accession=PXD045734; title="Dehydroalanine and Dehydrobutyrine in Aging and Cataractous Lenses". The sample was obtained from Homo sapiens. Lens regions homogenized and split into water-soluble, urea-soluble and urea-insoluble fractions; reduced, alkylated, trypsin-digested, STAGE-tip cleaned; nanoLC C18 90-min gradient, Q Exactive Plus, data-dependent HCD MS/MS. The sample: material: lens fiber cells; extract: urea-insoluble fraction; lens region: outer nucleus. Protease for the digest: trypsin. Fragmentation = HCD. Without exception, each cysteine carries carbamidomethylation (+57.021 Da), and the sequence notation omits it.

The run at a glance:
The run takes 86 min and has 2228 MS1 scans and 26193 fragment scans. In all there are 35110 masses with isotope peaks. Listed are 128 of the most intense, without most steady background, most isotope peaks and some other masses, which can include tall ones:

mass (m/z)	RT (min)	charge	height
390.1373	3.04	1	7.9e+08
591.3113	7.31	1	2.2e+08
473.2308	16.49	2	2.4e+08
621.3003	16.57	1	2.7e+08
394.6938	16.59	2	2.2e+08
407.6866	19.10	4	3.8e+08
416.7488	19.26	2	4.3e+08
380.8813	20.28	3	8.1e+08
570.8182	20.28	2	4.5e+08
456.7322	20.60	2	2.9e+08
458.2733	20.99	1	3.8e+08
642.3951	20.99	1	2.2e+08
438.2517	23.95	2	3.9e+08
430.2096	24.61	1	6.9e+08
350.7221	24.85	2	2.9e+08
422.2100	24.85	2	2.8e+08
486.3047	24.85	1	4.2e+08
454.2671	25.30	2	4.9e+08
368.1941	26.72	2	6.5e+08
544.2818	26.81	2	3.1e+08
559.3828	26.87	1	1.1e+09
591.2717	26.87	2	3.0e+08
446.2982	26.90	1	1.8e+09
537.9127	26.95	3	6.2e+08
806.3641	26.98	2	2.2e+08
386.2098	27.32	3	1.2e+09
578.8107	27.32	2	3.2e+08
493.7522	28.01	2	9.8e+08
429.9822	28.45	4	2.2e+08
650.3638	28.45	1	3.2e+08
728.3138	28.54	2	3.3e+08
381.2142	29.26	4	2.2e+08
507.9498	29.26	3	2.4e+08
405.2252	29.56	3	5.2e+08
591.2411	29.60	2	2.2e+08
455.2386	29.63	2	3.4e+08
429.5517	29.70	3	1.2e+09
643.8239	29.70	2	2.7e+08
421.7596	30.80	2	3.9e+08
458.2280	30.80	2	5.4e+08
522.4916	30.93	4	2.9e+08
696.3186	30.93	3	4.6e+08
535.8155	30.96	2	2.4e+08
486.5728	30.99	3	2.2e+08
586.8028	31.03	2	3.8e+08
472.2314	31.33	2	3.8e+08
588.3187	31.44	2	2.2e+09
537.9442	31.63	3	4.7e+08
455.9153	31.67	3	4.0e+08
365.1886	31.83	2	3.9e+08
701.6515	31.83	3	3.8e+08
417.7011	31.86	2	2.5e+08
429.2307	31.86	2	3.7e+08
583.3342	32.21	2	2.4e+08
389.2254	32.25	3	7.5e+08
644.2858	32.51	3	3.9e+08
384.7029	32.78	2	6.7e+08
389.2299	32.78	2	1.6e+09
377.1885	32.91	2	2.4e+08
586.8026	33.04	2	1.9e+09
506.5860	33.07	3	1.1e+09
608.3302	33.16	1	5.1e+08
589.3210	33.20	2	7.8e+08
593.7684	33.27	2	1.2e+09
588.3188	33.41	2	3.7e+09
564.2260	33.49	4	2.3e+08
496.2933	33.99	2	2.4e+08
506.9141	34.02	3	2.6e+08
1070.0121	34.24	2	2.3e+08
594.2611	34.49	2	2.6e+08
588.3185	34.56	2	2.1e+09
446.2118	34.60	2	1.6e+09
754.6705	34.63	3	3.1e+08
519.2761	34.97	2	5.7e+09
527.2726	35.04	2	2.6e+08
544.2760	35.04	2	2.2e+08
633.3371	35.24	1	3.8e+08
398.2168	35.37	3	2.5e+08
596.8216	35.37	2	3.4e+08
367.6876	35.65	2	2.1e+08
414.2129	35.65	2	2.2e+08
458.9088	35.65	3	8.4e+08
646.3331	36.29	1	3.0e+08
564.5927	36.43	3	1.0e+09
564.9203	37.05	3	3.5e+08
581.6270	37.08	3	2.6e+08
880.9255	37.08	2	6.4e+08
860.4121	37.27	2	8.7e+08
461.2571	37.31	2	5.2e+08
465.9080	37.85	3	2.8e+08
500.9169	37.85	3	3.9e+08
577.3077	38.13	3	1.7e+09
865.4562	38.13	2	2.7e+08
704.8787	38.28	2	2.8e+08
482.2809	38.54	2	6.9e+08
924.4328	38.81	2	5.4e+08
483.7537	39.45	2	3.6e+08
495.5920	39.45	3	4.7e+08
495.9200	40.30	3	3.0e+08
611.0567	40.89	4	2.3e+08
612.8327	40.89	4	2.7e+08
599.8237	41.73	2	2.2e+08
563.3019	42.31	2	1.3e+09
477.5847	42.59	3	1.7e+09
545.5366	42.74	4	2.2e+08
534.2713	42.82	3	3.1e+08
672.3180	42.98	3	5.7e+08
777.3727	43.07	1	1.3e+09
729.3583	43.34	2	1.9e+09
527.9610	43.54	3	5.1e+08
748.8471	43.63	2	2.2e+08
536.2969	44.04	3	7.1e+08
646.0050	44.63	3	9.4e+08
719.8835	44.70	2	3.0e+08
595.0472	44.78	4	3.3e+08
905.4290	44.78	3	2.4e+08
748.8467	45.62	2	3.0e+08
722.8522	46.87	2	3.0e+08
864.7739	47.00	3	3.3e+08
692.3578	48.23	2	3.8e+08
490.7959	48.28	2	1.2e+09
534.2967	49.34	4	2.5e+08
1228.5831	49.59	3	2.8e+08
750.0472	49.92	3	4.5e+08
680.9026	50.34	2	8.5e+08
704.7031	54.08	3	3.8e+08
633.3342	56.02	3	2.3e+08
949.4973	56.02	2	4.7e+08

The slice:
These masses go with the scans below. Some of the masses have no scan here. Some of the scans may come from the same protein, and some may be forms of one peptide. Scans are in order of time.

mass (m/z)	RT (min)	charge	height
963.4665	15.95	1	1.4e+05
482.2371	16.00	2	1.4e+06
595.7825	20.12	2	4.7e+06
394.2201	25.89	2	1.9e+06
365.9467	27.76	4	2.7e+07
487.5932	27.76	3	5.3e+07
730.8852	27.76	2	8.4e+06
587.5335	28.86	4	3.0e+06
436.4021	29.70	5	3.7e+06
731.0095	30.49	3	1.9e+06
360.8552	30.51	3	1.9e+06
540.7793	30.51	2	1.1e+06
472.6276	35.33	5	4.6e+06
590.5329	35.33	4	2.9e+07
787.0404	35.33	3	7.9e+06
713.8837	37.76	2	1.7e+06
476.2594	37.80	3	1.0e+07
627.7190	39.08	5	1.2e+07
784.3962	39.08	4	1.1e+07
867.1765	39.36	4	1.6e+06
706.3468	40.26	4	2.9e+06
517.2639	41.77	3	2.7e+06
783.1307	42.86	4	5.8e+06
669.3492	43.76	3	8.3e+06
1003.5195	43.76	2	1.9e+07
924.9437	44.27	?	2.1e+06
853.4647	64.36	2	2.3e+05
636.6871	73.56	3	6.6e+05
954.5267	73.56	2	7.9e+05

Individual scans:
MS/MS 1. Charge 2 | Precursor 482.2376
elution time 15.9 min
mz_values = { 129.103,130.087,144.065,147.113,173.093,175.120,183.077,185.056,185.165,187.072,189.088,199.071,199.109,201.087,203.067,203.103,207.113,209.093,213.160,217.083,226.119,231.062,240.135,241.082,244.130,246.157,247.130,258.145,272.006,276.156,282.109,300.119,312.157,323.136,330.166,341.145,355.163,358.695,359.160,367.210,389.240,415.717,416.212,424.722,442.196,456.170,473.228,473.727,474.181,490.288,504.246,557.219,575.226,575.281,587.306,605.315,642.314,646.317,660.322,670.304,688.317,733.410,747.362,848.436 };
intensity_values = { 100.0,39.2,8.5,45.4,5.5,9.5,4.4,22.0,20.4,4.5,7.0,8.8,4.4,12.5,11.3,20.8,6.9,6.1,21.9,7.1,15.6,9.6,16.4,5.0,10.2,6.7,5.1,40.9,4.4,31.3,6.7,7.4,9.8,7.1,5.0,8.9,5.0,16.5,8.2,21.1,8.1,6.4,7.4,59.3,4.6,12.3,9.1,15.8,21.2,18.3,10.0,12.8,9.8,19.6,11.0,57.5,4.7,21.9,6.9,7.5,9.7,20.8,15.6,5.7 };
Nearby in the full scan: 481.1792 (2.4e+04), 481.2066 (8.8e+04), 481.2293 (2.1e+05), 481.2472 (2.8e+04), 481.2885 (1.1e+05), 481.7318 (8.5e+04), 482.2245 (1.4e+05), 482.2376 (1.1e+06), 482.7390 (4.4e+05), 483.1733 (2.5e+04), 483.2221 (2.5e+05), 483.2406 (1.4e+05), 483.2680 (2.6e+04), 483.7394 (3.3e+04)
Peak annotations: y_1 (147.113) | y_2 (276.156) | y_3 (389.240) | y_4 (490.288) | y_5 (605.315) | y_6 (733.410) | y_6²⁺ (367.210) | y_7 (848.436) | y_7²⁺ (424.722) | b_2 (231.062) | b_3 (359.160) | b_4 (474.181) | b_5 (575.226) | b_6 (688.317) | y_1-H2O (129.103) | y_1-NH3 (130.087) | y_2-H2O (258.145) | y_5-H2O (587.306) | y_6-NH3²⁺ (358.695) | y_7-H2O²⁺ (415.717) | y_7-NH3²⁺ (416.212) | b_3-H2O (341.145) | b_4-H2O (456.170) | b_5-H2O (557.219) | b_6-H2O (670.304) | a_2 (203.067) | a_6 (660.322) | p-H2O²⁺ (473.228) | p-NH3²⁺ (473.727) | int(DT-CO) (189.088) | int(DT-H2O) (199.071) | int(DT) (217.083) | int(DK) (244.130) | int(DTI-H2O) (312.157) | int(DTI) (330.166)
Hits:
#1 DDKDTIEK | secure

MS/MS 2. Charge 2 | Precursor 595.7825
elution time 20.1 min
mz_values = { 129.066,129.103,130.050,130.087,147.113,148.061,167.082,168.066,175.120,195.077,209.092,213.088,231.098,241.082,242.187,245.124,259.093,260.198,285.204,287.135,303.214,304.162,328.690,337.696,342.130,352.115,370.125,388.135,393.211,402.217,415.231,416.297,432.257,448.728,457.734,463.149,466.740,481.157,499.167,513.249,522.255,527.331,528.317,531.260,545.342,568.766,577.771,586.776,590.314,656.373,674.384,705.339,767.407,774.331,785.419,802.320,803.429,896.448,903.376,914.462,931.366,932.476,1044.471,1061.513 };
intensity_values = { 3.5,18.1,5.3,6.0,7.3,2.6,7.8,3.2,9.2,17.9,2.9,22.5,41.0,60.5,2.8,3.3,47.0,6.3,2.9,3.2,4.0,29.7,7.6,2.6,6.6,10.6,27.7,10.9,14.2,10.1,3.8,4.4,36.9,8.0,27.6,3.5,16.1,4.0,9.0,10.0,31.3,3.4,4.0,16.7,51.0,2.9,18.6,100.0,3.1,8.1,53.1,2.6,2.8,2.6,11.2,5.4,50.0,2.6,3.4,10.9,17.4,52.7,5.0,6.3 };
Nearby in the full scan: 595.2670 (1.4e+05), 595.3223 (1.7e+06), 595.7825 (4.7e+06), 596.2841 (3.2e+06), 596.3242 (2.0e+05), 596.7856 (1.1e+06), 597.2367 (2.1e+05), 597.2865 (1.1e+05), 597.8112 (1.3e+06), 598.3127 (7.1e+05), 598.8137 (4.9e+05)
Peak annotations: y_1 (175.120) | y_4 (674.384) | y_4²⁺ (337.696) | y_5 (803.429) | y_5²⁺ (402.217) | y_6 (932.476) | y_6²⁺ (466.740) | y_7 (1061.513) | y_7²⁺ (531.260) | b_2 (259.093) | b_3 (388.135) | y_4-H2O (656.373) | y_5-H2O (785.419) | y_5-H2O²⁺ (393.211) | y_6-H2O (914.462) | y_6-H2O²⁺ (457.734) | y_7-H2O²⁺ (522.255) | b_2-H2O (241.082) | b_3-H2O (370.125) | b_4-H2O (499.167) | a_2 (231.098) | p-H2O²⁺ (586.776) | int(ER[Deamidated]) (287.135)
Hits:
#1 EEEER[Deamidated]WRR | favoured

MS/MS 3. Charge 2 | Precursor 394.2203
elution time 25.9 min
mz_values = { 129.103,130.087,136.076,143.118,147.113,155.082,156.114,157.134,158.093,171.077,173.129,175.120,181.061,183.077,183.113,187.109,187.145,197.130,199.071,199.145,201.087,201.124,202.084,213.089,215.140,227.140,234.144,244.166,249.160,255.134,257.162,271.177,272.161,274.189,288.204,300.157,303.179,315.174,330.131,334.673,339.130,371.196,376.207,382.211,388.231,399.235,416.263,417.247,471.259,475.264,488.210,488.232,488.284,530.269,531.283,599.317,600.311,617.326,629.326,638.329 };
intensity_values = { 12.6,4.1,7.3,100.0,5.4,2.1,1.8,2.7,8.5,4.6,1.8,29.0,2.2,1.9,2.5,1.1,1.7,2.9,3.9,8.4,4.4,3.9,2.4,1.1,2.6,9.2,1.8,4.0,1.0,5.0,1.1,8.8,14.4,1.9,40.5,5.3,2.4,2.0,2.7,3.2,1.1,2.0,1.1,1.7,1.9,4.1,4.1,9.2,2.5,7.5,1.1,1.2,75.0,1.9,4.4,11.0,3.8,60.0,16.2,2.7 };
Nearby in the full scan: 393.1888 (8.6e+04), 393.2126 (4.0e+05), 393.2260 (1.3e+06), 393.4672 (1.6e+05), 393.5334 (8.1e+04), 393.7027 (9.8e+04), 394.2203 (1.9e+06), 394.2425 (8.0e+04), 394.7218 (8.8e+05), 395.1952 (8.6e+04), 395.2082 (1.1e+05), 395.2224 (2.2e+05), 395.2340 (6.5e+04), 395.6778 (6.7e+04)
Peak annotations: y_1 (175.120) | y_2 (288.204) | y_3 (417.247) | y_4 (488.284) | y_5 (617.326) | b_3 (300.157) | b_4 (371.196) | y_1-NH3 (158.093) | y_2-NH3 (271.177) | y_3-H2O (399.235) | y_4-NH3 (471.259) | y_5-H2O (599.317) | a_2 (143.118) | a_3 (272.161) | int(EA-H2O) (183.077) | int(EA) (201.087) | int(EAE) (330.131)
Hits:
#1 AVEAELR | secure

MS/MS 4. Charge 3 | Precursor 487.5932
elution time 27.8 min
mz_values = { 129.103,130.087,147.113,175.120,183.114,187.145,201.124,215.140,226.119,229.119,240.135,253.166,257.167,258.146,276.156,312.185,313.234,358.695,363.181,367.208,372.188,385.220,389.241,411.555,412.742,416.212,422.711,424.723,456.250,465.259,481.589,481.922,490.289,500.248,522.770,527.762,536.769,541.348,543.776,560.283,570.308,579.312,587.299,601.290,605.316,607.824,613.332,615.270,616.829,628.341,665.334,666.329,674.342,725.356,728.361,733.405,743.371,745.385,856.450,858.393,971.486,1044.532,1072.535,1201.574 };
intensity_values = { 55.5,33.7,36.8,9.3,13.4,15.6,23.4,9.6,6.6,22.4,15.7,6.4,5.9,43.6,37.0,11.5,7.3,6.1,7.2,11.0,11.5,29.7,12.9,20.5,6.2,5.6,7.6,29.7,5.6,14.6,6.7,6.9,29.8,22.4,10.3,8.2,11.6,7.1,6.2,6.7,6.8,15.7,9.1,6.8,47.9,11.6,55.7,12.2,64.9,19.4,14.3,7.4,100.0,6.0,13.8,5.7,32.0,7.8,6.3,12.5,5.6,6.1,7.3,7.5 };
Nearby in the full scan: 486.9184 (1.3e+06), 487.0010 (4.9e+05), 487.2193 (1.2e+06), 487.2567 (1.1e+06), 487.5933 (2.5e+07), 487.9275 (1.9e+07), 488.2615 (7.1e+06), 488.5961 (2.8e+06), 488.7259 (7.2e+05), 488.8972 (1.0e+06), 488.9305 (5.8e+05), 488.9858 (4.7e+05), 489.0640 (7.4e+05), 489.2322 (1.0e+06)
Compared with scan 1, this peptide measures about 497.30 Da heavier. The peaks in common include that scan's y_1, y_2, y_3, y_4, y_5, y_6, y_6²⁺ and y_7²⁺. Shifted by that mass: scan 1's b_2 to 728.361 (b_6 here), b_3 to 856.450 (b_7 here), b_4 to 971.486 (b_8 here), b_5 to 1072.535 (b_9 here).
Peak annotations: y_1 (147.113) | y_2 (276.156) | y_3 (389.241) | y_4 (490.289) | y_5 (605.316) | y_6 (733.405) | y_6²⁺ (367.208) | y_7²⁺ (424.723) | y_9²⁺ (560.283) | y_10²⁺ (616.829) | y_10³⁺ (411.555) | y_11²⁺ (674.342) | b_2 (229.119) | b_5 (613.332) | b_6 (728.361) | b_7 (856.450) | b_8 (971.486) | b_9 (1072.535) | b_9²⁺ (536.769) | y_1-H2O (129.103) | y_1-NH3 (130.087) | y_2-H2O (258.146) | y_5-H2O (587.299) | y_6-NH3²⁺ (358.695) | y_7-NH3²⁺ (416.212) | y_10-H2O²⁺ (607.824) | y_11-H2O²⁺ (665.334) | b_9-H2O²⁺ (527.762) | a_2 (201.124) | a_9 (1044.532) | p-H2O³⁺ (481.589) | p-NH3³⁺ (481.922) | int(TI-CO) (187.145) | int(TI) (215.140) | int(DLR) (385.220) | int(DLRD) (500.248)
Hits:
#1 LDLRDDKDTIEK | secure

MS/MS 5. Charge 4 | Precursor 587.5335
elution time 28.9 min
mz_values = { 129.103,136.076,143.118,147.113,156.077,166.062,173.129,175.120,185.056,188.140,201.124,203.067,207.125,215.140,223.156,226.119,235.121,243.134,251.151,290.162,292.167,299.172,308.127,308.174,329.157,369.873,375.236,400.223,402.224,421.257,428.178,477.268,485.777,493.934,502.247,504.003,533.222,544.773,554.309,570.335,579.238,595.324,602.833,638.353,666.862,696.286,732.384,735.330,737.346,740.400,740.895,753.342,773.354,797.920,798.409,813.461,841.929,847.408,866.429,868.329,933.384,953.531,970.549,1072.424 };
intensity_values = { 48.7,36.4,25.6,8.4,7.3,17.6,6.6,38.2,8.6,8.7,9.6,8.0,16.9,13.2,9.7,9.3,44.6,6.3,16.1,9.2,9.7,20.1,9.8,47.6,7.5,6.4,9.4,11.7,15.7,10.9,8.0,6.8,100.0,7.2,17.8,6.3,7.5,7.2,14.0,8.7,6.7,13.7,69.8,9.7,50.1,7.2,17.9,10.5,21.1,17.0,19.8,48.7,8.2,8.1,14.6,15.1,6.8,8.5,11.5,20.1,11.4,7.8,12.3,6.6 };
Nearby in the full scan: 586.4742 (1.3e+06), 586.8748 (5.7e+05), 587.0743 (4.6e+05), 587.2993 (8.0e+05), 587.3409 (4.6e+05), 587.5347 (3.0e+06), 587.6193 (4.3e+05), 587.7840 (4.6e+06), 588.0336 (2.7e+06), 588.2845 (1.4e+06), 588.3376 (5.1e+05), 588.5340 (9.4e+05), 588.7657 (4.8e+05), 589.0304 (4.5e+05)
Peak annotations: y_1 (175.120) | y_8 (970.549) | y_8²⁺ (485.777) | y_9²⁺ (554.309) | y_9³⁺ (369.873) | y_10²⁺ (602.833) | y_10³⁺ (402.224) | y_11²⁺ (638.353) | y_12²⁺ (666.862) | y_13²⁺ (740.400) | y_13³⁺ (493.934) | y_14²⁺ (797.920) | b_5 (579.238) | b_8 (868.329) | b_10 (1072.424) | y_8-NH3 (953.531) | y_8-NH3²⁺ (477.268) | a_3 (308.127) | int(DS-H2O) (185.056) | int(DS) (203.067) | int(PH-CO) (207.125) | int(PQ) (226.119) | int(PH) (235.121) | int(YK) (292.167) | imm(Y) (136.076) | y_13²⁺ iso1 (740.895)
Hits:
#1 GDYKDSSDFGAPHPQVQ[Deamidated]SVRR | uncertain
#2 GDYKDSSDFGAPHPQ[Deamidated]VQSVRR | outside chance
Same sequence; the site is what is uncertain.

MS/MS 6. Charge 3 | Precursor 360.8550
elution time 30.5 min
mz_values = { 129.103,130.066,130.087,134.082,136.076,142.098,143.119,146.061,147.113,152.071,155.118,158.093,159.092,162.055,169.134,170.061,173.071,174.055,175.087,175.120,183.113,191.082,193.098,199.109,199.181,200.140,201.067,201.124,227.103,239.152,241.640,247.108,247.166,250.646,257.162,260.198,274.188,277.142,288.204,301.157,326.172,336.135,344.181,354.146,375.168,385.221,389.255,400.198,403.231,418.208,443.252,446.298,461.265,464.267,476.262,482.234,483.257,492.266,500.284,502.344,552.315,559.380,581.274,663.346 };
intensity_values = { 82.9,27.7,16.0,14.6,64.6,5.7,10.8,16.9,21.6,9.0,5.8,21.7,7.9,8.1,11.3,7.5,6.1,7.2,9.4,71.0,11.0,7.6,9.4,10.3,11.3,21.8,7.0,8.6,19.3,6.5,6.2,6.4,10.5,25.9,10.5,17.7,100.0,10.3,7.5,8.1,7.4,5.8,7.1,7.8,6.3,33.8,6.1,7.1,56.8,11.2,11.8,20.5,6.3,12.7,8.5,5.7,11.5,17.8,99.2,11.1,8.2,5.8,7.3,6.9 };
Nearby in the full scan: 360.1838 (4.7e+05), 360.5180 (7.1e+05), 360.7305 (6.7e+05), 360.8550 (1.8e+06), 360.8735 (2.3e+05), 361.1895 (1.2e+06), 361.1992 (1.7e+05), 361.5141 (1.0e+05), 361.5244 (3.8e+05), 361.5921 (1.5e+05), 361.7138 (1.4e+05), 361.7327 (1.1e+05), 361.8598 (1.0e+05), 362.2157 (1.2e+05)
Peak annotations: y_1 (175.120) | y_2 (274.188) | y_3 (403.231) | y_4 (500.284) | y_4²⁺ (250.646) | y_5 (663.346) | b_2 (200.140) | b_3 (418.208) | b_4 (581.274) | y_1-NH3 (158.093) | y_2-NH3 (257.162) | y_3-H2O (385.221) | y_4-NH3 (483.257) | y_4-H2O²⁺ (241.640) | b_2-NH3 (183.113) | b_3-H2O (400.198) | int(PE-CO) (199.109) | int(PE) (227.103) | int(PEV) (326.172) | imm(Y) (136.076) | imm(W) (159.092)
Hits:
#1 AKW[Dioxidation]YPEVR | probable

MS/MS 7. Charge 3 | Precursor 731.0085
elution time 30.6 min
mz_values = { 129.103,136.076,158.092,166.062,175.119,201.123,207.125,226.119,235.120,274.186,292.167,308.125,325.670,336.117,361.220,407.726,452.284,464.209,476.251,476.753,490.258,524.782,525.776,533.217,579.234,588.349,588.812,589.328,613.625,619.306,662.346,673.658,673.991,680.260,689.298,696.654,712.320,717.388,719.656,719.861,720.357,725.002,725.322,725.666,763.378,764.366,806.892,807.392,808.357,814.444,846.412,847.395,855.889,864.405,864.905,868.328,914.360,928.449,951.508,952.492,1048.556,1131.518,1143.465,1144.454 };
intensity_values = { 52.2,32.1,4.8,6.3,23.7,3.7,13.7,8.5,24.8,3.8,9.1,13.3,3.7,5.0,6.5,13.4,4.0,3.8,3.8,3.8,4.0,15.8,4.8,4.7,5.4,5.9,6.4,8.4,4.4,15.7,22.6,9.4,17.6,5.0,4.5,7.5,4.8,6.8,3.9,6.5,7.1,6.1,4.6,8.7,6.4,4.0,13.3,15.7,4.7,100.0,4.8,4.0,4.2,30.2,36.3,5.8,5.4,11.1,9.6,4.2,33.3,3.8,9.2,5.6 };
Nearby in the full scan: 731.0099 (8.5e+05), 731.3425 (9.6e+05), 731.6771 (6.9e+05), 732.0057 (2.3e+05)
Peak annotations: y_1 (175.119) | y_2 (274.186) | y_3 (361.220) | y_4 (490.258) | y_5 (589.328) | y_6 (717.388) | y_7 (814.444) | y_7²⁺ (407.726) | y_8 (951.508) | y_8²⁺ (476.251) | y_9 (1048.556) | y_9²⁺ (524.782) | y_11²⁺ (588.812) | y_12²⁺ (662.346) | y_13²⁺ (719.861) | y_14²⁺ (763.378) | y_15²⁺ (806.892) | y_16²⁺ (864.405) | y_17²⁺ (928.449) | y_17³⁺ (619.306) | y_18³⁺ (673.658) | b_3 (336.117) | b_4 (464.209) | b_5 (579.234) | b_8 (868.328) | b_11 (1143.465) | b_13²⁺ (689.298) | y_1-NH3 (158.092) | y_16-NH3²⁺ (855.889) | a_3 (308.125) | p-H2O³⁺ (725.002) | p-NH3³⁺ (725.322) | int(PH-CO) (207.125) | int(PQ) (226.119) | int(PH) (235.120) | int(YK) (292.167) | imm(Y) (136.076) | y_8²⁺ iso1 (476.753) | y_18³⁺ iso1 (673.991) | y_13²⁺ iso1 (720.357) | y_15²⁺ iso1 (807.392) | y_16²⁺ iso1 (864.905)
Hits:
#1 GDYKDSSDFGAPHPQVQ[Deamidated]SVR | favoured
#2 GDYKDSSDFGAPHPQ[Deamidated]VQSVR | outside chance
Same sequence; the site is what is uncertain.

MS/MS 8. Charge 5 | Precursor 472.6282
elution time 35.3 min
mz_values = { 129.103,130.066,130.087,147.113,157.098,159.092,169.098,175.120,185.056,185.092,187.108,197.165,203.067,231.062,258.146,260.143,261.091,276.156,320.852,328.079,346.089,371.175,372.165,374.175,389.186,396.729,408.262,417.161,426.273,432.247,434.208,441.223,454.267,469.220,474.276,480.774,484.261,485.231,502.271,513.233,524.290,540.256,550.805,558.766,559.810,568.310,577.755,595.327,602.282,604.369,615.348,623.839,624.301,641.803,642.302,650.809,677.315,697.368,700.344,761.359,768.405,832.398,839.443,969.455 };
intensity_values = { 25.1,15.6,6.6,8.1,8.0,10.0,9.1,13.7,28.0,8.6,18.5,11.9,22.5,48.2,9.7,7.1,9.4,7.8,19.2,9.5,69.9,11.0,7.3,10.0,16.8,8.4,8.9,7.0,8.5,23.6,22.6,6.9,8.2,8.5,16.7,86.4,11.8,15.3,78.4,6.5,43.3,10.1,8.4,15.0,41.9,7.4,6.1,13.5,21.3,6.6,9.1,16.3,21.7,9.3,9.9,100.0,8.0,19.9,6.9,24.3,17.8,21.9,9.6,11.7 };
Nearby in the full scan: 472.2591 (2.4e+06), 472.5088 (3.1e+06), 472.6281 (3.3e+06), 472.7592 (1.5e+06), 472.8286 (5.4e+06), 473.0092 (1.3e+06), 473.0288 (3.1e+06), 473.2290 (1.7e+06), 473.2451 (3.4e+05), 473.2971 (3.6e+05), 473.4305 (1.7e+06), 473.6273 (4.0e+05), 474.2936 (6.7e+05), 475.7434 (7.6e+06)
Peak annotations: y_1 (147.113) | y_2 (276.156) | y_5 (624.301) | y_6 (761.359) | y_7 (832.398) | y_8 (969.455) | y_8²⁺ (485.231) | y_9²⁺ (558.766) | y_10²⁺ (602.282) | y_11²⁺ (650.809) | y_11³⁺ (434.208) | y_12²⁺ (700.344) | b_2 (260.143) | b_3 (389.186) | b_4 (502.271) | y_1-H2O (129.103) | y_1-NH3 (130.087) | y_2-H2O (258.146) | y_11-H2O²⁺ (641.803) | y_11-NH3²⁺ (642.302) | b_3-H2O (371.175) | b_4-H2O (484.261) | a_4 (474.276) | p-NH3⁵⁺ (469.220) | int(PS-CO) (157.098) | int(PS) (185.092) | int(DD-CO) (203.067) | int(DD) (231.062) | int(ME) (261.091) | int(DDD) (346.089) | int(SFH) (372.165) | int(MEI) (374.175) | int(PSFHA) (540.256) | int(PSFHAH) (677.315)
Hits:
#1 KMEIIDDDVPSFHAHGYQEK | secure
Another precursor seems to contribute: KPIDWGAASPAVQSFRR, 4+, precursor 472.26. Ions: y_1 (175.120) | b_4 (454.267) | b_6 (697.368) | b_7 (768.405) | b_8 (839.443)

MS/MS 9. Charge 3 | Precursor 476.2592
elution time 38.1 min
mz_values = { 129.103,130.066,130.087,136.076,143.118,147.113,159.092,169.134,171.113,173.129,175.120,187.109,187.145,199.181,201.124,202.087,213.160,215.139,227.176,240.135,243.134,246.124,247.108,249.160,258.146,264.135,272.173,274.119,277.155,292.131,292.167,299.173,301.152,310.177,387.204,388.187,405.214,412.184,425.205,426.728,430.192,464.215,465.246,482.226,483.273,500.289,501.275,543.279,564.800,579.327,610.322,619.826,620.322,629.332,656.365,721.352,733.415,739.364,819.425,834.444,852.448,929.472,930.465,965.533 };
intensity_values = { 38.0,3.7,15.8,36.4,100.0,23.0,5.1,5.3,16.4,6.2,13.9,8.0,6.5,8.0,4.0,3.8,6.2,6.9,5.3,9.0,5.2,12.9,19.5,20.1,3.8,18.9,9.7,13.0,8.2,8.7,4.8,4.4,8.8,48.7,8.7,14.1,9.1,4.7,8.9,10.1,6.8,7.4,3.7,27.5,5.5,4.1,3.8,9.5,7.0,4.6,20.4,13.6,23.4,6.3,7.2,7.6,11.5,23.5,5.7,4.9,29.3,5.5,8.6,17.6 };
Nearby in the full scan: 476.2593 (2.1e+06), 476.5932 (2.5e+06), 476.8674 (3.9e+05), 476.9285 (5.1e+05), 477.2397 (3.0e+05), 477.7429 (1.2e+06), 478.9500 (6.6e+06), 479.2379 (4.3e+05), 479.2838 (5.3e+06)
Peak annotations: y_1 (147.113) | y_2 (310.177) | y_3 (425.205) | y_4 (482.226) | y_5 (610.322) | y_6 (739.364) | y_7 (852.448) | y_7²⁺ (426.728) | y_8 (965.533) | y_8²⁺ (483.273) | y_9²⁺ (564.800) | b_2 (171.113) | b_3 (299.173) | y_1-H2O (129.103) | y_1-NH3 (130.087) | y_2-H2O (292.167) | y_4-H2O (464.215) | y_6-H2O (721.352) | y_7-H2O (834.444) | y_10-H2O²⁺ (619.826) | y_10-NH3²⁺ (620.322) | a_2 (143.118) | int(LL-CO) (199.181) | int(LE-CO) (215.139) | int(LL) (227.176) | int(EK-H2O) (240.135) | int(LE) (243.134) | int(YL-CO) (249.160) | int(EK) (258.146) | int(QY-CO) (264.135) | int(YL) (277.155) | int(QY) (292.131) | int(KGD) (301.152) | int(LQY) (405.214) | int(EKGD) (430.192) | imm(Y) (136.076)
Hits:
#1 GLQYLLEKGDYK | secure

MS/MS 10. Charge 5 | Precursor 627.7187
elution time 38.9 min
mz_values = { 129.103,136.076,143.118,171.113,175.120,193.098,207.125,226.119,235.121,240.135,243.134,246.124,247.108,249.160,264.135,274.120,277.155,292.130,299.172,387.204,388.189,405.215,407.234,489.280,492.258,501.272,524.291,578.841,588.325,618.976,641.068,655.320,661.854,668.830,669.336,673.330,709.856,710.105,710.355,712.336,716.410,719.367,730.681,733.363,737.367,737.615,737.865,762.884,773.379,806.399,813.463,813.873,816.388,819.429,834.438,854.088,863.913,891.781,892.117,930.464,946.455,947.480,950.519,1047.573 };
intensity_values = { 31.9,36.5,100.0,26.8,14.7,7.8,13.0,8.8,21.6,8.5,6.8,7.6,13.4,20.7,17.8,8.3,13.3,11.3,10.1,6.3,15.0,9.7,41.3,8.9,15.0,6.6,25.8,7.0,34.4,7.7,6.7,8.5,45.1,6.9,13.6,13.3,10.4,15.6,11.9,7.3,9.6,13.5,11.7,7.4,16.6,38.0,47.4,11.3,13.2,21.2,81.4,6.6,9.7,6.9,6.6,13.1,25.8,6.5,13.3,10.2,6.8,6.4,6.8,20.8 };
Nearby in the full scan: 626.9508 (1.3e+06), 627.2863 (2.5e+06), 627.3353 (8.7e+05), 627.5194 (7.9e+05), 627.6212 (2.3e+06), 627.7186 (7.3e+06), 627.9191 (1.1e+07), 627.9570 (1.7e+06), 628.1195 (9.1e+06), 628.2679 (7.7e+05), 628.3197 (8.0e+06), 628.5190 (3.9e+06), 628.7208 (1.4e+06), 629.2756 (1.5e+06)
Peak annotations: y_1 (175.120) | y_4 (489.280) | y_6 (716.410) | y_7 (813.463) | y_7²⁺ (407.234) | y_8 (950.519) | y_9 (1047.573) | y_9²⁺ (524.291) | y_11²⁺ (588.325) | y_12²⁺ (661.854) | y_13²⁺ (719.367) | y_14²⁺ (762.884) | y_15²⁺ (806.399) | y_16²⁺ (863.913) | y_17³⁺ (618.976) | y_18³⁺ (673.330) | y_20³⁺ (730.681) | y_21³⁺ (773.379) | y_22³⁺ (816.388) | y_23³⁺ (854.088) | y_24³⁺ (891.781) | b_2 (171.113) | b_3 (299.172) | y_13-H2O²⁺ (710.355) | a_2 (143.118) | int(PH-CO) (207.125) | int(PQ) (226.119) | int(PH) (235.121) | int(LE) (243.134) | int(YL-CO) (249.160) | int(QY-CO) (264.135) | int(YL) (277.155) | int(QY) (292.130) | int(LQY) (405.215) | imm(Y) (136.076) | y_24³⁺ iso1 (892.117)
Hits:
#1 GLQYLLEKGDYKDSSDFGAPHPQVQSVR | secure

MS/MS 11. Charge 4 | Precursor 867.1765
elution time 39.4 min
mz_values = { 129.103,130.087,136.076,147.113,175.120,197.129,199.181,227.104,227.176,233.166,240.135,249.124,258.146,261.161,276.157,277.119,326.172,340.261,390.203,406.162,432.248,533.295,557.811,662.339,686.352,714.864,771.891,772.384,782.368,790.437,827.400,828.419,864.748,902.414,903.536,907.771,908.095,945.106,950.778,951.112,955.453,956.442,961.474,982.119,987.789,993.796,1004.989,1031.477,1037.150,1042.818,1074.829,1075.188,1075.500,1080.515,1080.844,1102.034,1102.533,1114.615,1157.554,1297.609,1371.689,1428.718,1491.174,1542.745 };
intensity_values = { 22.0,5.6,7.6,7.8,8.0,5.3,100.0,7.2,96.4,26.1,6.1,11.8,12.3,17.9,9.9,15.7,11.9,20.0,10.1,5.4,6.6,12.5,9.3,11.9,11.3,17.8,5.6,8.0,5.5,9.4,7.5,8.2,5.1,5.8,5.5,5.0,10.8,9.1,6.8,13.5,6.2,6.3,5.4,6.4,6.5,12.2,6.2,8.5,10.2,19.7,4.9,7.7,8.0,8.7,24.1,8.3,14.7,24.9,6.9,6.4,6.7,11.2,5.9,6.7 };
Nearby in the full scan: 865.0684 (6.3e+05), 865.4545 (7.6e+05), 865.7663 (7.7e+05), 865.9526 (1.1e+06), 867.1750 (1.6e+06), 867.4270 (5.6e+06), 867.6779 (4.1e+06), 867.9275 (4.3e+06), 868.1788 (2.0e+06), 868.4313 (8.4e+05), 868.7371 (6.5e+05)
Peak annotations: y_1 (147.113) | y_2 (276.157) | y_4 (432.248) | y_5 (533.295) | y_6 (662.339) | y_7 (790.437) | y_10 (1114.615) | y_10²⁺ (557.811) | y_12 (1371.689) | y_12²⁺ (686.352) | y_13 (1428.718) | y_13²⁺ (714.864) | y_14²⁺ (771.891) | y_15²⁺ (828.419) | y_17²⁺ (961.474) | y_18²⁺ (1004.989) | y_20²⁺ (1102.034) | y_24³⁺ (908.095) | y_25³⁺ (950.778) | y_26³⁺ (993.796) | y_27³⁺ (1042.818) | y_27⁴⁺ (782.368) | y_28³⁺ (1080.515) | b_2 (227.176) | b_3 (340.261) | y_1-H2O (129.103) | y_1-NH3 (130.087) | y_2-H2O (258.146) | y_21-NH3²⁺ (1157.554) | a_2 (199.181) | int(IF-CO) (233.166) | int(FE-CO) (249.124) | int(IF) (261.161) | int(FE) (277.119) | int(IFE) (390.203) | y_25³⁺ iso1 (951.112) | y_28³⁺ iso1 (1080.844) | y_20²⁺ iso1 (1102.533)
Hits:
#1 IIIFEQEN[Deamidated]FQGHSHELNGPCPNLKETGVEK | uncertain
#2 IIIFEQ[Deamidated]ENFQGHSHELNGPCPNLKETGVEK | outside chance
#3 IIIFEQENFQ[Deamidated]GHSHELNGPCPNLKETGVEK | outside chance
#4 IIIFEQENFQGHSHELNGPCPNLKETGVEK as its M+1 isotope | outside chance

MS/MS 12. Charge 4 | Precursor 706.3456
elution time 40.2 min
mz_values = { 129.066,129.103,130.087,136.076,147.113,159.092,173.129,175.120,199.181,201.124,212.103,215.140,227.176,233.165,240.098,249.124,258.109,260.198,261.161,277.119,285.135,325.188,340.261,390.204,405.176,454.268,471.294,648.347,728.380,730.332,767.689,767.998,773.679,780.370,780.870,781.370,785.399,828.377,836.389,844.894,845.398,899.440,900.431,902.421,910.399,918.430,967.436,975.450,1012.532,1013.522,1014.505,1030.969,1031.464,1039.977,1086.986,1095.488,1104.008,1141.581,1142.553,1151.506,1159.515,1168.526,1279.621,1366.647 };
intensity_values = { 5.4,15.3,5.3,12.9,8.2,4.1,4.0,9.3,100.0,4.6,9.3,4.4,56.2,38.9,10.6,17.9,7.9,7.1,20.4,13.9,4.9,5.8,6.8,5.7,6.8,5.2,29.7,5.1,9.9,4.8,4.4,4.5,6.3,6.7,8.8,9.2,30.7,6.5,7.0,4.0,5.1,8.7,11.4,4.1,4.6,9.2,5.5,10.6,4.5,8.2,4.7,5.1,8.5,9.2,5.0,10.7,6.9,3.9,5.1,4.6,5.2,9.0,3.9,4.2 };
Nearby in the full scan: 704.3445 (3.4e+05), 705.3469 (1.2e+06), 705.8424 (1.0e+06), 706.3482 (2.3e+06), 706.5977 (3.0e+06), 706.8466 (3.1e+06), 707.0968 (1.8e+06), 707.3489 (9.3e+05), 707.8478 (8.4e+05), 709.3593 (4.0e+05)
Peak annotations: y_1 (147.113) | y_2 (260.198) | y_4 (471.294) | y_6 (728.380) | y_7 (785.399) | y_8 (900.431) | y_9 (1013.522) | y_10 (1142.553) | y_11 (1279.621) | y_12 (1366.647) | y_14²⁺ (780.870) | y_15²⁺ (844.894) | y_16²⁺ (918.430) | y_17²⁺ (975.450) | y_18²⁺ (1039.977) | y_19²⁺ (1104.008) | y_20²⁺ (1168.526) | y_21³⁺ (828.377) | b_2 (227.176) | b_3 (340.261) | y_1-H2O (129.103) | y_1-NH3 (130.087) | y_4-NH3 (454.268) | y_15-NH3²⁺ (836.389) | y_18-H2O²⁺ (1030.969) | y_18-NH3²⁺ (1031.464) | y_19-NH3²⁺ (1095.488) | y_20-H2O²⁺ (1159.515) | a_2 (199.181) | int(PN) (212.103) | int(IF-CO) (233.165) | int(EQ-H2O) (240.098) | int(FE-CO) (249.124) | int(EQ) (258.109) | int(IF) (261.161) | int(FE) (277.119) | int(PNL) (325.188) | int(IFE) (390.204) | int(FEQ) (405.176) | y_14²⁺ iso1 (781.370) | y_15²⁺ iso1 (845.398)
Hits:
#1 IIIFEQENFQGHSHELN[Deamidated]GPCPNLK | probable

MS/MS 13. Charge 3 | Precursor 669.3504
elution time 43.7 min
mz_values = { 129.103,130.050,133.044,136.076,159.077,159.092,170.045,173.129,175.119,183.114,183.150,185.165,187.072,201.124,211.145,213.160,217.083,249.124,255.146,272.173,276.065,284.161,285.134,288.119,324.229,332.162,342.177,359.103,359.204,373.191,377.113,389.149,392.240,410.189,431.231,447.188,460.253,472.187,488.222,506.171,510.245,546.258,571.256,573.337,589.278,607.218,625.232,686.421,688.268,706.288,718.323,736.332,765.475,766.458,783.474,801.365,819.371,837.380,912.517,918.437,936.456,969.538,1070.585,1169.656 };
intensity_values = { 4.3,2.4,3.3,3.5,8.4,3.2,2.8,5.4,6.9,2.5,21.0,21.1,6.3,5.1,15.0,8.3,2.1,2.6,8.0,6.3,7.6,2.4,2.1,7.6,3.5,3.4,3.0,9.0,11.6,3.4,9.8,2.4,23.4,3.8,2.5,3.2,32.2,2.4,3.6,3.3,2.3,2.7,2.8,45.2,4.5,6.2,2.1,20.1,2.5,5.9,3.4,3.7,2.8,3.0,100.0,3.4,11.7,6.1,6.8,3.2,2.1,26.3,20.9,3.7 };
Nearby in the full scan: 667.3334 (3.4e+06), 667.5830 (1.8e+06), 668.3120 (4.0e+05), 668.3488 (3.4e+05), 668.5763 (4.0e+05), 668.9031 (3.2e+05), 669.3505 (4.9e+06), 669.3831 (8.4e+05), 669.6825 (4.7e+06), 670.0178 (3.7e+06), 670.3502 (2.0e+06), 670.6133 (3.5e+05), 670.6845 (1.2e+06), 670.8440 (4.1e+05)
Peak annotations: y_1 (175.119) | y_2 (272.173) | y_3 (359.204) | y_4 (460.253) | y_5 (573.337) | y_6 (686.421) | y_7 (783.474) | y_7²⁺ (392.240) | y_8 (912.517) | y_9 (969.538) | y_10 (1070.585) | y_11 (1169.656) | b_2 (213.160) | b_3 (373.191) | b_4 (488.222) | b_6 (736.332) | b_7 (837.380) | b_8 (936.456) | y_2-NH3 (255.146) | y_3-NH3 (342.177) | b_5-H2O (571.256) | b_6-H2O (718.323) | b_7-H2O (819.371) | b_8-H2O (918.437) | a_2 (185.165) | int(TG) (159.077) | int(TV-CO) (173.129) | int(TV-H2O) (183.114) | int(PL-CO) (183.150) | int(GE) (187.072) | int(TV) (201.124) | int(PL) (211.145) | int(DT) (217.083) | int(TF) (249.124) | int(CD) (276.065) | int(TGE) (288.119) | int(PLL) (324.229) | int(CDT-H2O) (359.103) | int(CDT) (377.113) | int(ICD) (389.149) | imm(C(cam)) (133.044)
Hits:
#1 VICDTFTVTGEPLLTSPR | secure

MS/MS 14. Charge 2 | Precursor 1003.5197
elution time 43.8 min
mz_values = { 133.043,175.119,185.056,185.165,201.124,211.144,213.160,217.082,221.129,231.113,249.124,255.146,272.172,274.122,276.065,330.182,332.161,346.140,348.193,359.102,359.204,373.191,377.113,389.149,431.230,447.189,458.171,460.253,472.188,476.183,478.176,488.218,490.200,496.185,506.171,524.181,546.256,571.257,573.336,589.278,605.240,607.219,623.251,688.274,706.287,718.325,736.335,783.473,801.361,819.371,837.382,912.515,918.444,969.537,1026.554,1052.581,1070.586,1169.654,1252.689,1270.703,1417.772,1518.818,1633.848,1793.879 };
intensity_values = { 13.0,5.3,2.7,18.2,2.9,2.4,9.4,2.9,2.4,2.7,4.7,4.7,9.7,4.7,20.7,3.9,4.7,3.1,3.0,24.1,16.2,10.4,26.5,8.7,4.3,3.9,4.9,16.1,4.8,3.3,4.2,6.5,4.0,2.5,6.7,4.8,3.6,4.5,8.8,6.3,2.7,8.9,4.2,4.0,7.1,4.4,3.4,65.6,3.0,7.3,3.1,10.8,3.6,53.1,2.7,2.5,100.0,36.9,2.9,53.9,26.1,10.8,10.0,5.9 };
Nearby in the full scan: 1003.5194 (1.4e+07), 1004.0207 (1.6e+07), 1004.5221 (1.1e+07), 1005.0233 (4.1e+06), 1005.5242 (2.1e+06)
The same neutral mass as scan 13, in a different charge state and at about the same time. The peaks in common include scan 13's y_3, y_4, y_5, y_7, y_8, y_9, y_10 and y_11.
Peak annotations: y_1 (175.119) | y_2 (272.172) | y_3 (359.204) | y_4 (460.253) | y_5 (573.336) | y_7 (783.473) | y_8 (912.515) | y_9 (969.537) | y_10 (1070.586) | y_11 (1169.654) | y_12 (1270.703) | y_13 (1417.772) | y_14 (1518.818) | y_15 (1633.848) | y_16 (1793.879) | b_2 (213.160) | b_3 (373.191) | b_4 (488.218) | b_6 (736.335) | b_7 (837.382) | y_2-NH3 (255.146) | y_10-H2O (1052.581) | y_12-H2O (1252.689) | b_5-H2O (571.257) | b_6-H2O (718.325) | b_7-H2O (819.371) | b_8-H2O (918.444) | a_2 (185.165) | int(TV) (201.124) | int(PL) (211.144) | int(DT) (217.082) | int(TF-CO) (221.129) | int(TF-H2O) (231.113) | int(TF) (249.124) | int(IC) (274.122) | int(CD) (276.065) | int(FTV-H2O) (330.182) | int(FTV) (348.193) | int(CDT-H2O) (359.102) | int(CDT) (377.113) | int(ICD) (389.149) | int(ICDT) (490.200) | int(CDTF) (524.181) | imm(C(cam)) (133.043)
Hits:
#1 VICDTFTVTGEPLLTSPR | secure

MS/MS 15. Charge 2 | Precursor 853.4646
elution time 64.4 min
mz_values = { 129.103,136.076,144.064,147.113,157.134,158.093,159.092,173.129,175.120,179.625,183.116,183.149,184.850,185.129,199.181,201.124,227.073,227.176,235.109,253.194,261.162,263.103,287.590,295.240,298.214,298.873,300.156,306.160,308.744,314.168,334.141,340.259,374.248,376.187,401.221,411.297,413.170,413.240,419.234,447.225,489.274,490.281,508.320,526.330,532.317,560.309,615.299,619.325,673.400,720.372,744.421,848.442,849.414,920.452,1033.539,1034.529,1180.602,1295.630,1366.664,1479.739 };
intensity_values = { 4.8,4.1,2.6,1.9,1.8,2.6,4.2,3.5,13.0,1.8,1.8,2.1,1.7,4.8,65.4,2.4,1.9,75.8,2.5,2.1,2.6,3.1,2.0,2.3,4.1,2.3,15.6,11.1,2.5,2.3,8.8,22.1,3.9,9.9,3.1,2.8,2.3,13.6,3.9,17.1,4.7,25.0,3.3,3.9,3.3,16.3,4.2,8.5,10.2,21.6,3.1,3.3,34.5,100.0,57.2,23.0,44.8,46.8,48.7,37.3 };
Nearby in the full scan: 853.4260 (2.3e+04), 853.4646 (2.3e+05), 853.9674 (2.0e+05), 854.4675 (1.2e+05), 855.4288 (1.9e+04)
Peak annotations: y_1 (175.120) | y_2 (306.160) | y_4 (490.281) | y_5 (619.325) | y_6 (720.372) | y_7 (849.414) | y_8 (920.452) | y_9 (1033.539) | y_10 (1180.602) | y_11 (1295.630) | y_12 (1366.664) | y_13 (1479.739) | b_2 (227.176) | b_3 (340.259) | b_4 (411.297) | b_5 (526.330) | b_6 (673.400) | y_1-NH3 (158.093) | a_2 (199.181) | int(LA-CO) (157.134) | int(LA) (185.129) | int(N[Deamidated]F-CO) (235.109) | int(FL) (261.162) | int(N[Deamidated]F) (263.103) | int(LLA) (298.214) | int(LAN[Deamidated]) (300.156) | int(AN[Deamidated]F) (334.141) | int(N[Deamidated]FL) (376.187) | int(LLAN[Deamidated]) (413.240) | int(LAN[Deamidated]F) (447.225)
Hits:
#1 ILLAN[Deamidated]FLAQ[Deamidated]TEALMR | secure

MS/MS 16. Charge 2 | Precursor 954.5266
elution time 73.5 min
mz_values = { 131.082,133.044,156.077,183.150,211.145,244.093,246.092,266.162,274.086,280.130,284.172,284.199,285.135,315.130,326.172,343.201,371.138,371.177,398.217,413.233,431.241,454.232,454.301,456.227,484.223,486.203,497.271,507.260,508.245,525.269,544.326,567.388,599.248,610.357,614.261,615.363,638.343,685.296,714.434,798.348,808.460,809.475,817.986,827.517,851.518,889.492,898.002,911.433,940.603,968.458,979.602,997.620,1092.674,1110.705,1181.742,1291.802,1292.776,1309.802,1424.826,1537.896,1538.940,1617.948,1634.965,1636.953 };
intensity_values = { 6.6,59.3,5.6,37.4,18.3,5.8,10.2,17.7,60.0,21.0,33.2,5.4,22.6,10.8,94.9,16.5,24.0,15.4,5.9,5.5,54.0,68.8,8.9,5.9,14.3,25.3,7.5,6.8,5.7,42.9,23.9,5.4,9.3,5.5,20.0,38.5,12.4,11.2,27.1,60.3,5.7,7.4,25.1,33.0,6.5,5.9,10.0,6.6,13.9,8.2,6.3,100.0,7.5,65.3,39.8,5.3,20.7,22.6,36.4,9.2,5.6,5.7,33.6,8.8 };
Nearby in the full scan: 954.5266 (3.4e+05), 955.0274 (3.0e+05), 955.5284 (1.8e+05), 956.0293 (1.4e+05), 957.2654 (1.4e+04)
Peak annotations: y_2 (284.172) | y_3 (431.241) | y_4 (544.326) | y_5 (615.363) | y_6 (714.434) | y_7 (827.517) | y_8 (940.603) | y_9 (997.620) | y_10 (1110.705) | y_11 (1181.742) | y_12 (1309.802) | y_13 (1424.826) | y_15 (1634.965) | y_15²⁺ (817.986) | y_16²⁺ (898.002) | b_2 (274.086) | b_3 (371.138) | b_4 (484.223) | b_5 (599.248) | b_7 (798.348) | b_8 (911.433) | b_9 (968.458) | y_2-H2O (266.162) | y_3-H2O (413.233) | y_12-NH3 (1292.776) | y_15-NH3 (1617.948) | y_15-NH3²⁺ (809.475) | y_16-NH3²⁺ (889.492) | a_2 (246.092) | a_4 (456.227) | int(PL-CO) (183.150) | int(PL) (211.145) | int(DQ) (244.093) | int(IGL) (284.199) | int(FH) (285.135) | int(DQA) (315.130) | int(PLD) (326.172) | int(CPL) (371.177) | int(IFH) (398.217) | int(PLDQ) (454.232) | int(CPLD) (486.203) | int(PLDQA) (525.269) | imm(C(cam)) (133.044)
Hits:
#1 [Acetyl]-ACPLDQAIGLLVAIFHK | secure

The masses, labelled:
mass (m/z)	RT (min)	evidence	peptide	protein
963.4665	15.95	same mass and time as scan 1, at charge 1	DDKDTIEK	RAC1 (or a close relative)
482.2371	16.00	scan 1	DDKDTIEK	RAC1 (or a close relative)
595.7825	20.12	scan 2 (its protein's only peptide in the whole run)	EEEER[Deamidated]WRR (uncertain)	FNBP4, if the peptide is right (rests on one peptide)
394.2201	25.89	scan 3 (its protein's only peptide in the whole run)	AVEAELR	MATN4 (rests on one peptide)
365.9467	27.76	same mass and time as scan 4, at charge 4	LDLRDDKDTIEK	RAC1 (or a close relative)
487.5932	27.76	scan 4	LDLRDDKDTIEK	RAC1 (or a close relative)
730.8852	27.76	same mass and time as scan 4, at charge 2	LDLRDDKDTIEK	RAC1 (or a close relative)
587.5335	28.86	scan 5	GDYKDSSDFGAPHPQVQ[Deamidated]SVRR (site uncertain)	CRYBB2
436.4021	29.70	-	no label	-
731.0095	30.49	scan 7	GDYKDSSDFGAPHPQVQ[Deamidated]SVR (site uncertain)	CRYBB2
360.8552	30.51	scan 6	AKW[Dioxidation]YPEVR	RAC1 (or a close relative)
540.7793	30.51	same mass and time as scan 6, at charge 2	AKW[Dioxidation]YPEVR	RAC1 (or a close relative)
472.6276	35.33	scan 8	KMEIIDDDVPSFHAHGYQEK	CRYBB2
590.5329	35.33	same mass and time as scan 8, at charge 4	KMEIIDDDVPSFHAHGYQEK	CRYBB2
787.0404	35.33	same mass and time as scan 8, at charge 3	KMEIIDDDVPSFHAHGYQEK	CRYBB2
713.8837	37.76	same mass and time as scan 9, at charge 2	GLQYLLEKGDYK	CRYBB2
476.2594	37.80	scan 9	GLQYLLEKGDYK	CRYBB2
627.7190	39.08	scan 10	GLQYLLEKGDYKDSSDFGAPHPQVQSVR	CRYBB2
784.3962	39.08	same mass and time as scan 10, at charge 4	GLQYLLEKGDYKDSSDFGAPHPQVQSVR	CRYBB2
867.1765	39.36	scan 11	IIIFEQEN[Deamidated]FQGHSHELNGPCPNLKETGVEK (modification uncertain)	CRYBB2
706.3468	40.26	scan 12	IIIFEQENFQGHSHELN[Deamidated]GPCPNLK	CRYBB2
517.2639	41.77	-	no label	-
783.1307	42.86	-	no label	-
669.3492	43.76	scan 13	VICDTFTVTGEPLLTSPR	LGSN
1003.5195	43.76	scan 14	VICDTFTVTGEPLLTSPR	LGSN
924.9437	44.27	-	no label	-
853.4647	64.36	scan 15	ILLAN[Deamidated]FLAQ[Deamidated]TEALMR	GPI
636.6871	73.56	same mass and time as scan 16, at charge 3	[Acetyl]-ACPLDQAIGLLVAIFHK	S100A6
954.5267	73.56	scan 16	[Acetyl]-ACPLDQAIGLLVAIFHK	S100A6

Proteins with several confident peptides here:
- Scans 1, 4 and 6: 3 peptides of Ras-related C3 botulinum toxin substrate 1 (RAC1, P63000). These scans cover residues 95-102 and 117-128 of its 192 residues. Each could also come from a close relative.
- Scans 5, 7, 8, 9, 10, 11 and 12: 7 peptides of Beta-crystallin B2 (CRYBB2, P43320). These scans cover residues 19-48, 121-140 and 161-189 of its 205 residues.